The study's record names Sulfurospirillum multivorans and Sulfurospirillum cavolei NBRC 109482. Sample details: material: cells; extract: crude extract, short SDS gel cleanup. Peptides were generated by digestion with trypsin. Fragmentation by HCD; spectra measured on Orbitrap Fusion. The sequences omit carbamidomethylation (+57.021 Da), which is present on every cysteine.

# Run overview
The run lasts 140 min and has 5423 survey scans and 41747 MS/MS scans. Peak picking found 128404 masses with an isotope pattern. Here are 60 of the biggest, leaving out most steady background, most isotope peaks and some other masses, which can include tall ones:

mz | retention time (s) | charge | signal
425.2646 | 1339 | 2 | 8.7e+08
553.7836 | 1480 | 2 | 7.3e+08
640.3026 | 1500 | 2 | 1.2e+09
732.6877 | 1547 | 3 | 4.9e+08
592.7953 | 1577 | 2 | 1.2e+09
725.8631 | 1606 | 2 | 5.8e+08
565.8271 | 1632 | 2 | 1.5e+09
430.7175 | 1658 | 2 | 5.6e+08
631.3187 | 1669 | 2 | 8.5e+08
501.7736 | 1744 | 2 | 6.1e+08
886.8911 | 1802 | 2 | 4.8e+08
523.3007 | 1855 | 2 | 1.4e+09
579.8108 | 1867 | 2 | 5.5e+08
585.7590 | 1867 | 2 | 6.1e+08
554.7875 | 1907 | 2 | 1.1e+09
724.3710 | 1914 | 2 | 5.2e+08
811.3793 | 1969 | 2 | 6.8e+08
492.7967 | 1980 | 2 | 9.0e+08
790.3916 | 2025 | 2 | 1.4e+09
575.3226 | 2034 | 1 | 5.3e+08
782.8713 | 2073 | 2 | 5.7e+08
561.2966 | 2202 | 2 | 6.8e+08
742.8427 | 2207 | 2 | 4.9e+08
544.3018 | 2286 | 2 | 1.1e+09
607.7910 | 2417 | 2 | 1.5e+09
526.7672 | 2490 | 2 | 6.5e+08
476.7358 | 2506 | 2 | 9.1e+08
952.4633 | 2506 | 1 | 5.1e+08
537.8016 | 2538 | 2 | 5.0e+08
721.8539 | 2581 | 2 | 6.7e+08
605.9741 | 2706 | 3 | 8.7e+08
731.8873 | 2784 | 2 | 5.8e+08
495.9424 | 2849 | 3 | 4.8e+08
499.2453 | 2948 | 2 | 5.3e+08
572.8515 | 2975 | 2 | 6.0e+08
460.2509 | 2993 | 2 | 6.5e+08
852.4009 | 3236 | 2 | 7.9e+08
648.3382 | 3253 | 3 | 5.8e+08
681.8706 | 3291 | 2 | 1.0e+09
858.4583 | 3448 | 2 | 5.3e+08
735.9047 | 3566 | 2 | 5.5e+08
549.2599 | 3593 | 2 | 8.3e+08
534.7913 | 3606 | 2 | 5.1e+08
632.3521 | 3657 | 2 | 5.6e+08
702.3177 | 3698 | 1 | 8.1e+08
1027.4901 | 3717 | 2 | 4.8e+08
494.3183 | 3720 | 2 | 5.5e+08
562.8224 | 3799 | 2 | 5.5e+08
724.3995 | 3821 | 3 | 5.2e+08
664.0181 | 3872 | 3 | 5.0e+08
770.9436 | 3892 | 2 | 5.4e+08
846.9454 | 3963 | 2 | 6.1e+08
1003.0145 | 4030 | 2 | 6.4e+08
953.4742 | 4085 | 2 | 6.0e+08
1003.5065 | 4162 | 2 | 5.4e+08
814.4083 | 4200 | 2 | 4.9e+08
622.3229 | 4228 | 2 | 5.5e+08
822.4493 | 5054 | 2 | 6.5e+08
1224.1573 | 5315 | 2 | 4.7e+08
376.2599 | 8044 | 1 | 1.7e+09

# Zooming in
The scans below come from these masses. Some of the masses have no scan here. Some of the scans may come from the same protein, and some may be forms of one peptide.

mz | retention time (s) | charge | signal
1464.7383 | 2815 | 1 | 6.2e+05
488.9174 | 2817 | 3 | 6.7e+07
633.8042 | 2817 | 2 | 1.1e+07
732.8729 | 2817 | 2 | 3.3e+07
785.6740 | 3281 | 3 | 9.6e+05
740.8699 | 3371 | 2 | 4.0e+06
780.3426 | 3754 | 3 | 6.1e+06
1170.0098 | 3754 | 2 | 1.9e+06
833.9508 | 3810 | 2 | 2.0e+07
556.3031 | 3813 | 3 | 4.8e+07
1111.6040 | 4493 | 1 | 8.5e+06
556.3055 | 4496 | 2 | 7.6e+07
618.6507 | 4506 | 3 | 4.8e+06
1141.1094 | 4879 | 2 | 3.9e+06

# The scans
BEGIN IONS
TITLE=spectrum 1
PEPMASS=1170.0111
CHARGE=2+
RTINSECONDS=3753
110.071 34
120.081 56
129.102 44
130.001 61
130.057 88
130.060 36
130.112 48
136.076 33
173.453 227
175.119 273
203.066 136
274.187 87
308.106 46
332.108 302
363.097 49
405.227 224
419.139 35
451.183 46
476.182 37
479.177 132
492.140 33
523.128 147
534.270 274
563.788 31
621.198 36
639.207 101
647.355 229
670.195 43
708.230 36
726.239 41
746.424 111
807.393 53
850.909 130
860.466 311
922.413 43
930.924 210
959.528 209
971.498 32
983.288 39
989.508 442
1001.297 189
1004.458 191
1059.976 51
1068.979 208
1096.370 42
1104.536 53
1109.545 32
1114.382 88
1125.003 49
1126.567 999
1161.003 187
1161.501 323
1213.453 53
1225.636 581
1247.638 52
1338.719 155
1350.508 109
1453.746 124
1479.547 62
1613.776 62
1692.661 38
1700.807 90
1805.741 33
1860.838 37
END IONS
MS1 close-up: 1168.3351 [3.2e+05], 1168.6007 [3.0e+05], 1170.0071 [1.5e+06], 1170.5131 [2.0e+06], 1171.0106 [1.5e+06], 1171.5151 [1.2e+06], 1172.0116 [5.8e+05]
Assignments: H immonium (110.071), F immonium (120.081), y1 (175.119), b2 (203.066), y2 (274.187), int. FC (308.106), b3 (332.108), int. SCD (363.097), y3 (405.227), a4 (451.183), int. SCDI (476.182), b4 (479.177), int. CSCD (523.128), y4 (534.270), y9^2 (563.788), b5-18 (621.198), b5 (639.207), y5 (647.355), b6-18 (708.230), b6 (726.239), y6 (746.424), y13^2 (807.393), y14^2 (850.909), y7 (860.466), y15-17^2 (922.413), y15^2 (930.924), y8-18 (971.498), b8-18 (983.288), y8 (989.508), b8 (1001.297), y16^2 (1004.458), y17-18^2 (1059.976), y17^2 (1068.979), b9-18 (1096.370), y9-17 (1109.545), b9 (1114.382), y9 (1126.567), precursor-18^2 (1161.003), precursor-17^2 (1161.501), b10 (1213.453), y10 (1225.636), y11 (1338.719), b11 (1350.508), y12 (1453.746), b12 (1479.547), y13 (1613.776), b14 (1692.661), y14 (1700.807), b15 (1805.741), y15 (1860.838)
Best hit: SDEFCSCDIVHENVIEMVR
How sure: 99%

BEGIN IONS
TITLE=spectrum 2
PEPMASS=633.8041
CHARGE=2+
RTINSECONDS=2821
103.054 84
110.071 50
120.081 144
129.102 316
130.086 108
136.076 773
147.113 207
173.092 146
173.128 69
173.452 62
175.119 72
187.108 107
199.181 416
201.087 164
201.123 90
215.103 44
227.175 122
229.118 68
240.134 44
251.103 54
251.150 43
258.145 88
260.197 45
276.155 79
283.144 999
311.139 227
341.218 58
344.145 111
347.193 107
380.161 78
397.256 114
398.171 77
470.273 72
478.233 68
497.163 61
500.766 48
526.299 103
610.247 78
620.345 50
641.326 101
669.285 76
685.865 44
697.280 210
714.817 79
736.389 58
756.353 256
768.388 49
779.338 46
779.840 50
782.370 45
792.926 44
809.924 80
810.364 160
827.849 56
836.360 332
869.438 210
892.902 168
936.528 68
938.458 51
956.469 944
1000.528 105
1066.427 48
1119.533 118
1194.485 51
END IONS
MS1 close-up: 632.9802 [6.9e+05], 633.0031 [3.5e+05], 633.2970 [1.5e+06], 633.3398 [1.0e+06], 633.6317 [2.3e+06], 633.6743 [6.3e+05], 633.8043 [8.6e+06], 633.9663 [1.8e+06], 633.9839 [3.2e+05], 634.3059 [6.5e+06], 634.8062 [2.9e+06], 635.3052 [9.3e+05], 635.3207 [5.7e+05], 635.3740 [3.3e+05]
Assignments: H immonium (110.071), F immonium (120.081), y1-18 (129.102), y1-17 (130.086), Y immonium (136.076), y1 (147.113), int. SL-28 (173.128), int. SL (201.123), int. LD (229.118), int. YS (251.103), int. HI (251.150), y2 (260.197), a2 (283.144), b2 (311.139), int. LDD (344.145), b3-18 (380.161), y3 (397.256), b3 (398.171), int. DDEH (497.163), y4 (526.299), y5 (641.326), y6 (756.353), y7 (869.438), y8-18 (938.458), y8 (956.469), y9 (1119.533)
Best hit: FYSLDDEHIK
How sure: 99%

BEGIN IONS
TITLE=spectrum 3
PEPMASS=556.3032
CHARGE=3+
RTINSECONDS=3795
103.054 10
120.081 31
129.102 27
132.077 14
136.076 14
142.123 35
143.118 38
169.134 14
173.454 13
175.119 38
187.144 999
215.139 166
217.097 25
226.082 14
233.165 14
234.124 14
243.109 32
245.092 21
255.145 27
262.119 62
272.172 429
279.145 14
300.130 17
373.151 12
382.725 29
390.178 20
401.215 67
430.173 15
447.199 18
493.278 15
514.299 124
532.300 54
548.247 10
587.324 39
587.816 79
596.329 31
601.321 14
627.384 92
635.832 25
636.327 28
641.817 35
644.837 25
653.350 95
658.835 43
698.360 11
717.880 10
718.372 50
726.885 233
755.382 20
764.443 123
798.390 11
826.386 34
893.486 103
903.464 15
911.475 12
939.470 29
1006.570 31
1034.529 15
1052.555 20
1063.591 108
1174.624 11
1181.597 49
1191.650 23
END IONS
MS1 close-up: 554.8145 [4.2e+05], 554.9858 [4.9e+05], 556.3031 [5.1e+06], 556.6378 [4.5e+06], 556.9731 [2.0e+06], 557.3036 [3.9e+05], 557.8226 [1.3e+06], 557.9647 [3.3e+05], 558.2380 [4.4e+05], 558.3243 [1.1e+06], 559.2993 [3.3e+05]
Assignments: F immonium (120.081), y1 (175.119), a2 (187.144), b2 (215.139), int. FN-28 (234.124), int. NQ (243.109), y2-17 (255.145), int. FN (262.119), y2 (272.172), int. NQG (300.130), y6^2 (382.725), int. FNQ (390.178), y3 (401.215), int. FNQG (447.199), int. LEHI (493.278), y4 (514.299), y9^2 (532.300), y10-18^2 (587.324), y10-17^2 (587.816), y10^2 (596.329), y5 (627.384), y11-17^2 (644.837), y11^2 (653.350), y12-18^2 (717.880), y12-17^2 (718.372), y12^2 (726.885), y6 (764.443), y7 (893.486), b8 (903.464), y8 (1006.570), y9 (1063.591), y10-17 (1174.624), y10 (1191.650)
Best hit: TIFNQGLEHILEPR
How sure: 99%

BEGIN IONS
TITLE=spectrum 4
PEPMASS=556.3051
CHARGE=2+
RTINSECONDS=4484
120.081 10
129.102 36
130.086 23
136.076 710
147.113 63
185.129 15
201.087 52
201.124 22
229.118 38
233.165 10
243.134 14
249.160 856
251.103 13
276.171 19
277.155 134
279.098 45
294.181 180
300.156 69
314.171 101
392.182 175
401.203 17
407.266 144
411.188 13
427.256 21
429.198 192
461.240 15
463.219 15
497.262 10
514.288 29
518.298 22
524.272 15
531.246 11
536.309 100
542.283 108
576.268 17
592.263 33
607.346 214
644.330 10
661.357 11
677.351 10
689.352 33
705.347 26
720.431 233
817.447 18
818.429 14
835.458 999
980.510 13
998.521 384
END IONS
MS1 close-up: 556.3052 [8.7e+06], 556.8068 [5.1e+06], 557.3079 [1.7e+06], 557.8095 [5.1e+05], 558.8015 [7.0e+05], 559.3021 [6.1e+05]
Assignments: F immonium (120.081), y1-18 (129.102), y1-17 (130.086), Y immonium (136.076), y1 (147.113), int. LA (185.129), int. AE (201.087), int. DL-28 (201.124), int. DL (229.118), int. EL (243.134), a2 (249.160), int. YD-28 (251.103), y2-18 (276.171), b2 (277.155), int. YD (279.098), y2 (294.181), int. DLA (300.156), int. LAE (314.171), b3 (392.182), y3 (407.266), int. LAEL (427.256), int. DLAE (429.198), int. AELF (461.240), int. YDLA (463.219), y4-18 (518.298), y4 (536.309), y5 (607.346), a6 (677.351), b6 (705.347), y6 (720.431), y7-18 (817.447), b7 (818.429), y7 (835.458), y8-18 (980.510), y8 (998.521)
Best hit: LYDLAELFK
How sure: 99%

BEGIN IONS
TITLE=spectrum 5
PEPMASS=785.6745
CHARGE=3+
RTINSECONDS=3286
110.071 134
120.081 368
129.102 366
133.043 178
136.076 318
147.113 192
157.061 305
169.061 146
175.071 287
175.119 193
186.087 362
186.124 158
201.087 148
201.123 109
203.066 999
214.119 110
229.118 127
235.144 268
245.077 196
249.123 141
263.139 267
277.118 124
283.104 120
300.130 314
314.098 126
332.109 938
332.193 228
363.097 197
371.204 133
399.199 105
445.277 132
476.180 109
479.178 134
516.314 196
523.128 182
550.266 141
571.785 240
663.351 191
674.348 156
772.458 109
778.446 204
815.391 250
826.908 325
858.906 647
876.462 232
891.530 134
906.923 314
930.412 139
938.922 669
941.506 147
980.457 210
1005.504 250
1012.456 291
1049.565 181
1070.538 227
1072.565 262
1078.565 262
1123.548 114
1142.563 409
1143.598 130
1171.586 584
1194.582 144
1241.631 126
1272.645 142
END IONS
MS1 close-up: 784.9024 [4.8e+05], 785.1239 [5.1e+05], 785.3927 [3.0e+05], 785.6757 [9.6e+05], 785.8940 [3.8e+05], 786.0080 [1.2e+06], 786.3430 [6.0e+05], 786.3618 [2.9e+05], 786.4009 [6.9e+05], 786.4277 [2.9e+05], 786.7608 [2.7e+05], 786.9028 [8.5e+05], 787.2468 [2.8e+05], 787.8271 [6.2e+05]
Relative to scan 1, this peptide measures about 15.99 Da heavier. The peaks in common include that scan's b2, b3, b4 and y1. Moved by the same mass: scan 1's y4 to 550.266, y5 to 663.351, y7 to 876.462, y8 to 1005.504, y9 to 1142.563.
Assignments: H immonium (110.071), F immonium (120.081), C(cam) immonium (133.043), a2 (175.071), y1 (175.119), int. NV-28 (186.124), int. DI-28 (201.123), b2 (203.066), int. NV (214.119), int. DI (229.118), int. DE (245.077), int. EF-28 (249.123), int. EF (277.118), b3-18 (314.098), b3 (332.109), int. SCD (363.097), int. SCDI (476.180), b4 (479.178), int. CSCD (523.128), y4 (550.266), y9^2 (571.785), y5 (663.351), y13^2 (815.391), y14-64^2 (826.908), y14^2 (858.906), y7 (876.462), y15-64^2 (906.923), y15-17^2 (930.412), y15^2 (938.922), y8-64 (941.506), y16-64^2 (980.457), y8 (1005.504), y16^2 (1012.456), y9-64 (1078.565), y9 (1142.563), y10 (1241.631)
Best hit: SDEFCSCDIVHENVIEM(+15.99)VR
How sure: 99%

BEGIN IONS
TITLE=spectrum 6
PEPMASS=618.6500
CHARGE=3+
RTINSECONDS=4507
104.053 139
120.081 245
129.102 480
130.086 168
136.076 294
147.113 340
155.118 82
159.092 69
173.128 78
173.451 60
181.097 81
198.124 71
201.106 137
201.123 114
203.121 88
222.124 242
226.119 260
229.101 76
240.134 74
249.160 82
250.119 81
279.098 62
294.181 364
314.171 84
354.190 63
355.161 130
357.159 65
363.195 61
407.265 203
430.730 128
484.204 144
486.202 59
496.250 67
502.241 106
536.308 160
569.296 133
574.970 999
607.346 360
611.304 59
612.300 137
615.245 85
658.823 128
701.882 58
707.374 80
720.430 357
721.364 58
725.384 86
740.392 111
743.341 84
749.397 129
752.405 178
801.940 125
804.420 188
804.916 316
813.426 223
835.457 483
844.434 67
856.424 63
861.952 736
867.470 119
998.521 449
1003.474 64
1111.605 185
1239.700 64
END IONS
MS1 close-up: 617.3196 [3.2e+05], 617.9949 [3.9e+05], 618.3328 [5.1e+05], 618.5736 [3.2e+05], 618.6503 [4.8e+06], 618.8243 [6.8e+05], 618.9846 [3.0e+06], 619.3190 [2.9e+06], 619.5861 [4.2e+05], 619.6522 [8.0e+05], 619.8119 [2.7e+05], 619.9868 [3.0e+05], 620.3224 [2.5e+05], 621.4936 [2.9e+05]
Relative to scan 4, this peptide measures about 742.33 Da heavier. Shared peaks include scan 4's y1, y2, y3, y4, y5, y6, y7 and y8.
Assignments: M immonium (104.053), F immonium (120.081), y1-18 (129.102), y1-17 (130.086), Y immonium (136.076), y1 (147.113), int. PQ-28 (198.124), a2 (201.106), int. PQ (226.119), b2 (229.101), int. YD (279.098), y2 (294.181), int. LAE (314.171), int. PQE (355.161), b3 (357.159), y3 (407.265), int. PQEE (484.204), b4 (486.202), y4 (536.308), y14^3 (574.970), y5 (607.346), int. PQEEK (612.300), b5 (615.245), y6 (720.430), int. PQEEKL (725.384), y12-18^2 (740.392), b6 (743.341), y12^2 (749.397), y13-18^2 (804.420), y13-17^2 (804.916), y13^2 (813.426), y7 (835.457), b7 (856.424), y14^2 (861.952), y8 (998.521), y9 (1111.605), y10 (1239.700)
Best hit: MPQEEKLYDLAELFK
How sure: 99%

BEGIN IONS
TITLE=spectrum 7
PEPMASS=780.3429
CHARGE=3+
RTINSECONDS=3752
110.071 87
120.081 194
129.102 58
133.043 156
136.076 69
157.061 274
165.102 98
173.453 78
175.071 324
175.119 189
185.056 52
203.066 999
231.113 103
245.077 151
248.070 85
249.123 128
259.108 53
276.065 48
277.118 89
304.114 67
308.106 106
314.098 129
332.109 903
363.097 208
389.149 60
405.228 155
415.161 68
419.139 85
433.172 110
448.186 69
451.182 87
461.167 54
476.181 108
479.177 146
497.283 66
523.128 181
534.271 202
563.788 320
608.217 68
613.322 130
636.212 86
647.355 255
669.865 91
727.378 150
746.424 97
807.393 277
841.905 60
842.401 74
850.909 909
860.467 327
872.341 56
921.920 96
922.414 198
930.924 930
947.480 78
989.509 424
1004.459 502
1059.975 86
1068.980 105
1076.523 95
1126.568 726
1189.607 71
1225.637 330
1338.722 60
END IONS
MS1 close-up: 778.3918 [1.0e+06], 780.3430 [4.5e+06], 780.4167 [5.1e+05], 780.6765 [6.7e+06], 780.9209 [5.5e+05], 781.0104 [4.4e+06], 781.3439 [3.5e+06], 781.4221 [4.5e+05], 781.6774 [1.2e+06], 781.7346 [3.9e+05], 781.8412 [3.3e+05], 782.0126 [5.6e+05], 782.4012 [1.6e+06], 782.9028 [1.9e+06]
Same neutral mass as scan 1, in a different charge state and at about the same time. Recurring here: that scan's y9^2, y10, y11, y13^2, y14^2, y15^2, y16^2 and y17^2.
Assignments: H immonium (110.071), F immonium (120.081), C(cam) immonium (133.043), a2 (175.071), y1 (175.119), b2-18 (185.056), b2 (203.066), int. DE (245.077), int. CS (248.070), int. EF-28 (249.123), int. EF-18 (259.108), int. CD (276.065), int. EF (277.118), a3 (304.114), int. FC (308.106), b3-18 (314.098), b3 (332.109), int. SCD (363.097), int. CDI (389.149), y3 (405.228), a4 (451.182), b4-18 (461.167), int. SCDI (476.181), b4 (479.177), int. CSCD (523.128), y4 (534.271), y9^2 (563.788), y10^2 (613.322), y5 (647.355), y11^2 (669.865), y12^2 (727.378), y6 (746.424), y13^2 (807.393), y14-18^2 (841.905), y14-17^2 (842.401), y14^2 (850.909), y7 (860.467), y15-18^2 (921.920), y15-17^2 (922.414), y15^2 (930.924), y8 (989.509), y16^2 (1004.459), y17-18^2 (1059.975), y17^2 (1068.980), y9 (1126.568), y10 (1225.637), y11 (1338.722)
Best hit: SDEFCSCDIVHENVIEMVR
How sure: 99%

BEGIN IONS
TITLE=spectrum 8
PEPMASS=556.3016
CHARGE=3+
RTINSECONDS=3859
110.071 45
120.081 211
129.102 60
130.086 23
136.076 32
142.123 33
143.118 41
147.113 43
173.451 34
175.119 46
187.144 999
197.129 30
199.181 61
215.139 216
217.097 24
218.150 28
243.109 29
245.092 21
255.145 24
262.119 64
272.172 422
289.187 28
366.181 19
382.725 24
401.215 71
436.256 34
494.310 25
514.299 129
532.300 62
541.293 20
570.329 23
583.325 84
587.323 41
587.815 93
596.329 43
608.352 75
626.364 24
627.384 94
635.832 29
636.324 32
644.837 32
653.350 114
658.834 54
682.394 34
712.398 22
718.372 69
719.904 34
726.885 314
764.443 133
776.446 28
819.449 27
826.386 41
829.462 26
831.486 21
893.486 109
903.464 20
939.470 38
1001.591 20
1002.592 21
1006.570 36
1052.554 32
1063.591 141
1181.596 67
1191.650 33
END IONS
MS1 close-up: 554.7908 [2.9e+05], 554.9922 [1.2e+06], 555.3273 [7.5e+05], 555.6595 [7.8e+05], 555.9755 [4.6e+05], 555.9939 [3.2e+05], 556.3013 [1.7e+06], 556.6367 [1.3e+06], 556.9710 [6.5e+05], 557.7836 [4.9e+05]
The same precursor as scan 3. Shared peaks include that scan's y7, y8, y9, y9^2, y10, y10^2, y11^2 and y12^2.
Assignments: H immonium (110.071), F immonium (120.081), y1 (175.119), a2 (187.144), b2-18 (197.129), b2 (215.139), int. NQ (243.109), y2-17 (255.145), int. FN (262.119), y2 (272.172), y6^2 (382.725), y3 (401.215), y4 (514.299), y9^2 (532.300), y10-18^2 (587.323), y10-17^2 (587.815), y10^2 (596.329), y5 (627.384), y11-17^2 (644.837), y11^2 (653.350), y12-17^2 (718.372), y12^2 (726.885), y6 (764.443), y7 (893.486), b8 (903.464), y8 (1006.570), y9 (1063.591), y10 (1191.650)
Best hit: TIFNQGLEHILEPR
How sure: 99%

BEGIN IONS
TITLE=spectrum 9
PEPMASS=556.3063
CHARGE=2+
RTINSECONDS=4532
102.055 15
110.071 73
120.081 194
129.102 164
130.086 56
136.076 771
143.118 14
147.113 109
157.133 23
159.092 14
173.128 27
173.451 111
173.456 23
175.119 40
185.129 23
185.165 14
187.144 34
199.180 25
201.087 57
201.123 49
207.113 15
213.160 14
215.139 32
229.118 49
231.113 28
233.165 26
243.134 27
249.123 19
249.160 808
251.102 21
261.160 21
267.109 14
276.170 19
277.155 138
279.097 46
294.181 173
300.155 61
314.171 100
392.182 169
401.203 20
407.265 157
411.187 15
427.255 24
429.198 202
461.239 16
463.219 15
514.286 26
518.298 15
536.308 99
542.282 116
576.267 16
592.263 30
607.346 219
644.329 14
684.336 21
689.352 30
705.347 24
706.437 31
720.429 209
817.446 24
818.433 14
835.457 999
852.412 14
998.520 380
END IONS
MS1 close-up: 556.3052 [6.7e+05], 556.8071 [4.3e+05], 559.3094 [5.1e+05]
The same precursor as scan 4. Recurring here: scan 4's y1, y2, y3, y4, y5, y6, y7 and y8.
Assignments: E immonium (102.055), F immonium (120.081), y1-18 (129.102), y1-17 (130.086), Y immonium (136.076), y1 (147.113), int. LA-28 (157.133), int. LA (185.129), int. AE (201.087), int. DL-28 (201.123), int. EL-28 (215.139), int. DL (229.118), int. LF-28 (233.165), int. EL (243.134), a2 (249.160), int. YD-28 (251.102), int. LF (261.160), y2-18 (276.170), b2 (277.155), int. YD (279.097), y2 (294.181), int. DLA (300.155), int. LAE (314.171), b3 (392.182), y3 (407.265), int. LAEL (427.255), int. DLAE (429.198), int. AELF (461.239), int. YDLA (463.219), y4-18 (518.298), y4 (536.308), y5 (607.346), b6 (705.347), y6 (720.429), y7-18 (817.446), b7 (818.433), y7 (835.457), y8 (998.520)
Best hit: LYDLAELFK
How sure: 99%

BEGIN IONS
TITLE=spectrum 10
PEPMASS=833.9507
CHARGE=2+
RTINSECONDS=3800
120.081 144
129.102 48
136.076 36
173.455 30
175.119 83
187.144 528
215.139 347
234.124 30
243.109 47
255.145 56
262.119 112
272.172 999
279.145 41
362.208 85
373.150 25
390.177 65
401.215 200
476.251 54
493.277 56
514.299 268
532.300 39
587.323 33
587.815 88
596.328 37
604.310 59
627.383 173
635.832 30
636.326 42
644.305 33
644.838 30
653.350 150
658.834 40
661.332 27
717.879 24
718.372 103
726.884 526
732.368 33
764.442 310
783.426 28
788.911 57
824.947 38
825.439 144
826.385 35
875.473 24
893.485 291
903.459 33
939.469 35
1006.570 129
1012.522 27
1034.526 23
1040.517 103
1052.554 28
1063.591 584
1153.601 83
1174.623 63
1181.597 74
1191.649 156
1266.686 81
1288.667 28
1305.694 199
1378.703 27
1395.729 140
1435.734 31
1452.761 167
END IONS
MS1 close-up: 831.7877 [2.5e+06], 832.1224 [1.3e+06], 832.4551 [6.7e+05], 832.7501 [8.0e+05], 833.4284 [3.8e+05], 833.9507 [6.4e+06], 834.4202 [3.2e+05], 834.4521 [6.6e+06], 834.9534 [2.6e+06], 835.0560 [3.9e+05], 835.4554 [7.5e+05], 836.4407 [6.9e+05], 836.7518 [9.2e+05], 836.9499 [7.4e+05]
Same neutral mass as scan 3, at another charge and at about the same time. Shared peaks include scan 3's y7, y8, y9, y9^2, y10, y10^2, y11^2 and y12^2.
Assignments: F immonium (120.081), y1 (175.119), a2 (187.144), b2 (215.139), int. FN-28 (234.124), int. NQ (243.109), y2-17 (255.145), int. FN (262.119), y2 (272.172), b3 (362.208), int. FNQ (390.177), y3 (401.215), b4 (476.251), int. LEHI (493.277), y4 (514.299), y9^2 (532.300), y10-18^2 (587.323), y10-17^2 (587.815), y10^2 (596.328), b5 (604.310), y5 (627.383), b6-17 (644.305), y11-17^2 (644.838), y11^2 (653.350), b6 (661.332), y12-18^2 (717.879), y12-17^2 (718.372), y12^2 (726.884), y6 (764.442), y13^2 (783.426), precursor-18^2 (824.947), precursor-17^2 (825.439), y7-18 (875.473), y7 (893.485), b8 (903.459), y8 (1006.570), a9 (1012.522), b9 (1040.517), y9 (1063.591), b10 (1153.601), y10-17 (1174.623), y10 (1191.649), b11 (1266.686), y11-17 (1288.667), y11 (1305.694), b12-17 (1378.703), b12 (1395.729), y12-17 (1435.734), y12 (1452.761)
Best hit: TIFNQGLEHILEPR
How sure: 99%

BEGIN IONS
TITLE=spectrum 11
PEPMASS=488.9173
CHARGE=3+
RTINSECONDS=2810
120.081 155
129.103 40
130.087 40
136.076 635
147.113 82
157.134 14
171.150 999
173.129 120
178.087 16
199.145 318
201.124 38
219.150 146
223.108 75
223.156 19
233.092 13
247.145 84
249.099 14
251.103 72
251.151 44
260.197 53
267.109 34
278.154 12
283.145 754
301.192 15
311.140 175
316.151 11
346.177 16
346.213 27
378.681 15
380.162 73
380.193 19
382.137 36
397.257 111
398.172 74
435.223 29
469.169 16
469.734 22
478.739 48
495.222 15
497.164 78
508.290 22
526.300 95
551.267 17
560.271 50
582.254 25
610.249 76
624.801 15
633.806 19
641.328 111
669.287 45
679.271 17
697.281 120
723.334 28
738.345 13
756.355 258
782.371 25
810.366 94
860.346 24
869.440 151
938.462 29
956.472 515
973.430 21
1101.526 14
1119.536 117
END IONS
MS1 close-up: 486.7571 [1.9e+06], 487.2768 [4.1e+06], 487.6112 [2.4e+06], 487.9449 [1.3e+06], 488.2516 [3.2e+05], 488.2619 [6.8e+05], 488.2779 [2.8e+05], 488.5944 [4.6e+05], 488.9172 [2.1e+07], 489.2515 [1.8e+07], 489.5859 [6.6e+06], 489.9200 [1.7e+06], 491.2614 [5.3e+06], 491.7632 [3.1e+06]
Compared with scan 2, the neutral mass is about 198.14 Da heavier. Recurring here: that scan's y2, y3, y4, y5, y6, y7, y8 and y9.
Assignments: F immonium (120.081), y1-18 (129.103), y1-17 (130.087), Y immonium (136.076), y1 (147.113), a2 (171.150), int. SL-28 (173.129), b2 (199.145), int. SL (201.124), int. VF-28 (219.150), int. YS-28 (223.108), int. HI-28 (223.156), int. YS-18 (233.092), int. VF (247.145), int. EH-18 (249.099), int. YS (251.103), int. HI (251.151), y2 (260.197), int. EH (267.109), int. FY-28 (283.145), int. FY (311.140), int. SLD (316.151), b3 (346.213), y6^2 (378.681), int. FYS-18 (380.162), int. EHI (380.193), int. DEH (382.137), y3 (397.257), int. FYS (398.172), y7^2 (435.223), y8-18^2 (469.734), y8^2 (478.739), int. DEHI (495.222), int. DDEH (497.164), y4-18 (508.290), y4 (526.300), y9-18^2 (551.267), y9^2 (560.271), y10-18^2 (624.801), y10^2 (633.806), y5 (641.328), y6-18 (738.345), y6 (756.355), y7 (869.440), y8-18 (938.462), y8 (956.472), y9-18 (1101.526), y9 (1119.536)
Best hit: VVFYSLDDEHIK
How sure: 99%

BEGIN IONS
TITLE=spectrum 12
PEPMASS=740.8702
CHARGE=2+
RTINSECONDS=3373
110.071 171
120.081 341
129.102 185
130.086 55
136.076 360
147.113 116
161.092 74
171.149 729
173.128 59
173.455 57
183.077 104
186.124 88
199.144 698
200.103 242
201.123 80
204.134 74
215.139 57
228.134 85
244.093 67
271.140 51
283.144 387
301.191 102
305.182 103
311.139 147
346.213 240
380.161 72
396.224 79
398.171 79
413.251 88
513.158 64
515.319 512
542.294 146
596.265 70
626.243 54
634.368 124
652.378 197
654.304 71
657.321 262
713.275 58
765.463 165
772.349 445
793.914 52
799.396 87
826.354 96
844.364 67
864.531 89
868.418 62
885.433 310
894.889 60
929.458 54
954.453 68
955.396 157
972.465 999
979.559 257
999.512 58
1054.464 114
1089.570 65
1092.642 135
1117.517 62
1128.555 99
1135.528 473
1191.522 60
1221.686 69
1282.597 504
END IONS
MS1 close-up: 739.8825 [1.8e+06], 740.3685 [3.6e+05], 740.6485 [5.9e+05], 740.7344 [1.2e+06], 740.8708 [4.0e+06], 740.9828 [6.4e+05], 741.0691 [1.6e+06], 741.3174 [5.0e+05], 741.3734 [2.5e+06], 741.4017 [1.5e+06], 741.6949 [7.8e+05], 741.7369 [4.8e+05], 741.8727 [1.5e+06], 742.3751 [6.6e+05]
Compared with scan 11, the neutral mass is about 16.00 Da heavier. The peaks in common include scan 11's b2, b3 and y1. Moved by the same mass: that scan's y3 to 413.251, y4 to 542.294, y5 to 657.321, y6 to 772.349, y7 to 885.433.
Assignments: H immonium (110.071), F immonium (120.081), y1-18 (129.102), y1-17 (130.086), Y immonium (136.076), y1 (147.113), a2 (171.149), int. SL-28 (173.128), b2 (199.144), int. SL (201.123), int. FY-28 (283.144), int. FY (311.139), b3 (346.213), int. FYS-18 (380.161), y3-17 (396.224), int. FYS (398.171), y3 (413.251), int. DDEH(+15.99) (513.158), y4 (542.294), y5 (657.321), y6 (772.349), y7 (885.433), y8-18 (954.453), y8 (972.465), y9-18 (1117.517), y9 (1135.528), y10 (1282.597)
Best hit: VVFYSLDDEH(+15.99)IK
How sure: 75%
Also possible: something else [25%]

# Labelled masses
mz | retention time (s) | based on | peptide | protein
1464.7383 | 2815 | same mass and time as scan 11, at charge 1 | VVFYSLDDEHIK | Heavy metal efflux system accessory protein (A0AA86AMQ6)
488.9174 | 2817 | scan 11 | VVFYSLDDEHIK | Heavy metal efflux system accessory protein (A0AA86AMQ6)
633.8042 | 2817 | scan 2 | FYSLDDEHIK | Heavy metal efflux system accessory protein (A0AA86AMQ6)
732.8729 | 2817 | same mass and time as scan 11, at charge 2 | VVFYSLDDEHIK | Heavy metal efflux system accessory protein (A0AA86AMQ6)
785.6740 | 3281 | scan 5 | SDEFCSCDIVHENVIEM(+15.99)VR | Heavy metal efflux system accessory protein (A0AA86AMQ6)
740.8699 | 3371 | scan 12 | VVFYSLDDEH(+15.99)IK (uncertain) | Heavy metal efflux system accessory protein (A0AA86AMQ6), if the peptide is right
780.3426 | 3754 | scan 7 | SDEFCSCDIVHENVIEMVR | Heavy metal efflux system accessory protein (A0AA86AMQ6)
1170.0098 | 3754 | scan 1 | SDEFCSCDIVHENVIEMVR | Heavy metal efflux system accessory protein (A0AA86AMQ6)
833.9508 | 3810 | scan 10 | TIFNQGLEHILEPR | Heavy metal efflux system accessory protein (A0AA86AMQ6)
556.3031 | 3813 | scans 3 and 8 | TIFNQGLEHILEPR | Heavy metal efflux system accessory protein (A0AA86AMQ6)
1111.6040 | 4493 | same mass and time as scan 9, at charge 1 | LYDLAELFK | Heavy metal efflux system accessory protein (A0AA86AMQ6)
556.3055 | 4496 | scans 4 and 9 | LYDLAELFK | Heavy metal efflux system accessory protein (A0AA86AMQ6)
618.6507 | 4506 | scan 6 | MPQEEKLYDLAELFK | Heavy metal efflux system accessory protein (A0AA86AMQ6)
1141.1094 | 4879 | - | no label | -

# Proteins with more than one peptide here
- Scans 1, 2, 3, 4, 5, 6, 7, 8, 9, 10 and 11: 6 peptides of Heavy metal efflux system accessory protein (SMUL_1017, A0AA86AMQ6). These scans cover residues 2-20, 23-37 and 93-118 of its 125 residues. Scan 12 may belong here too.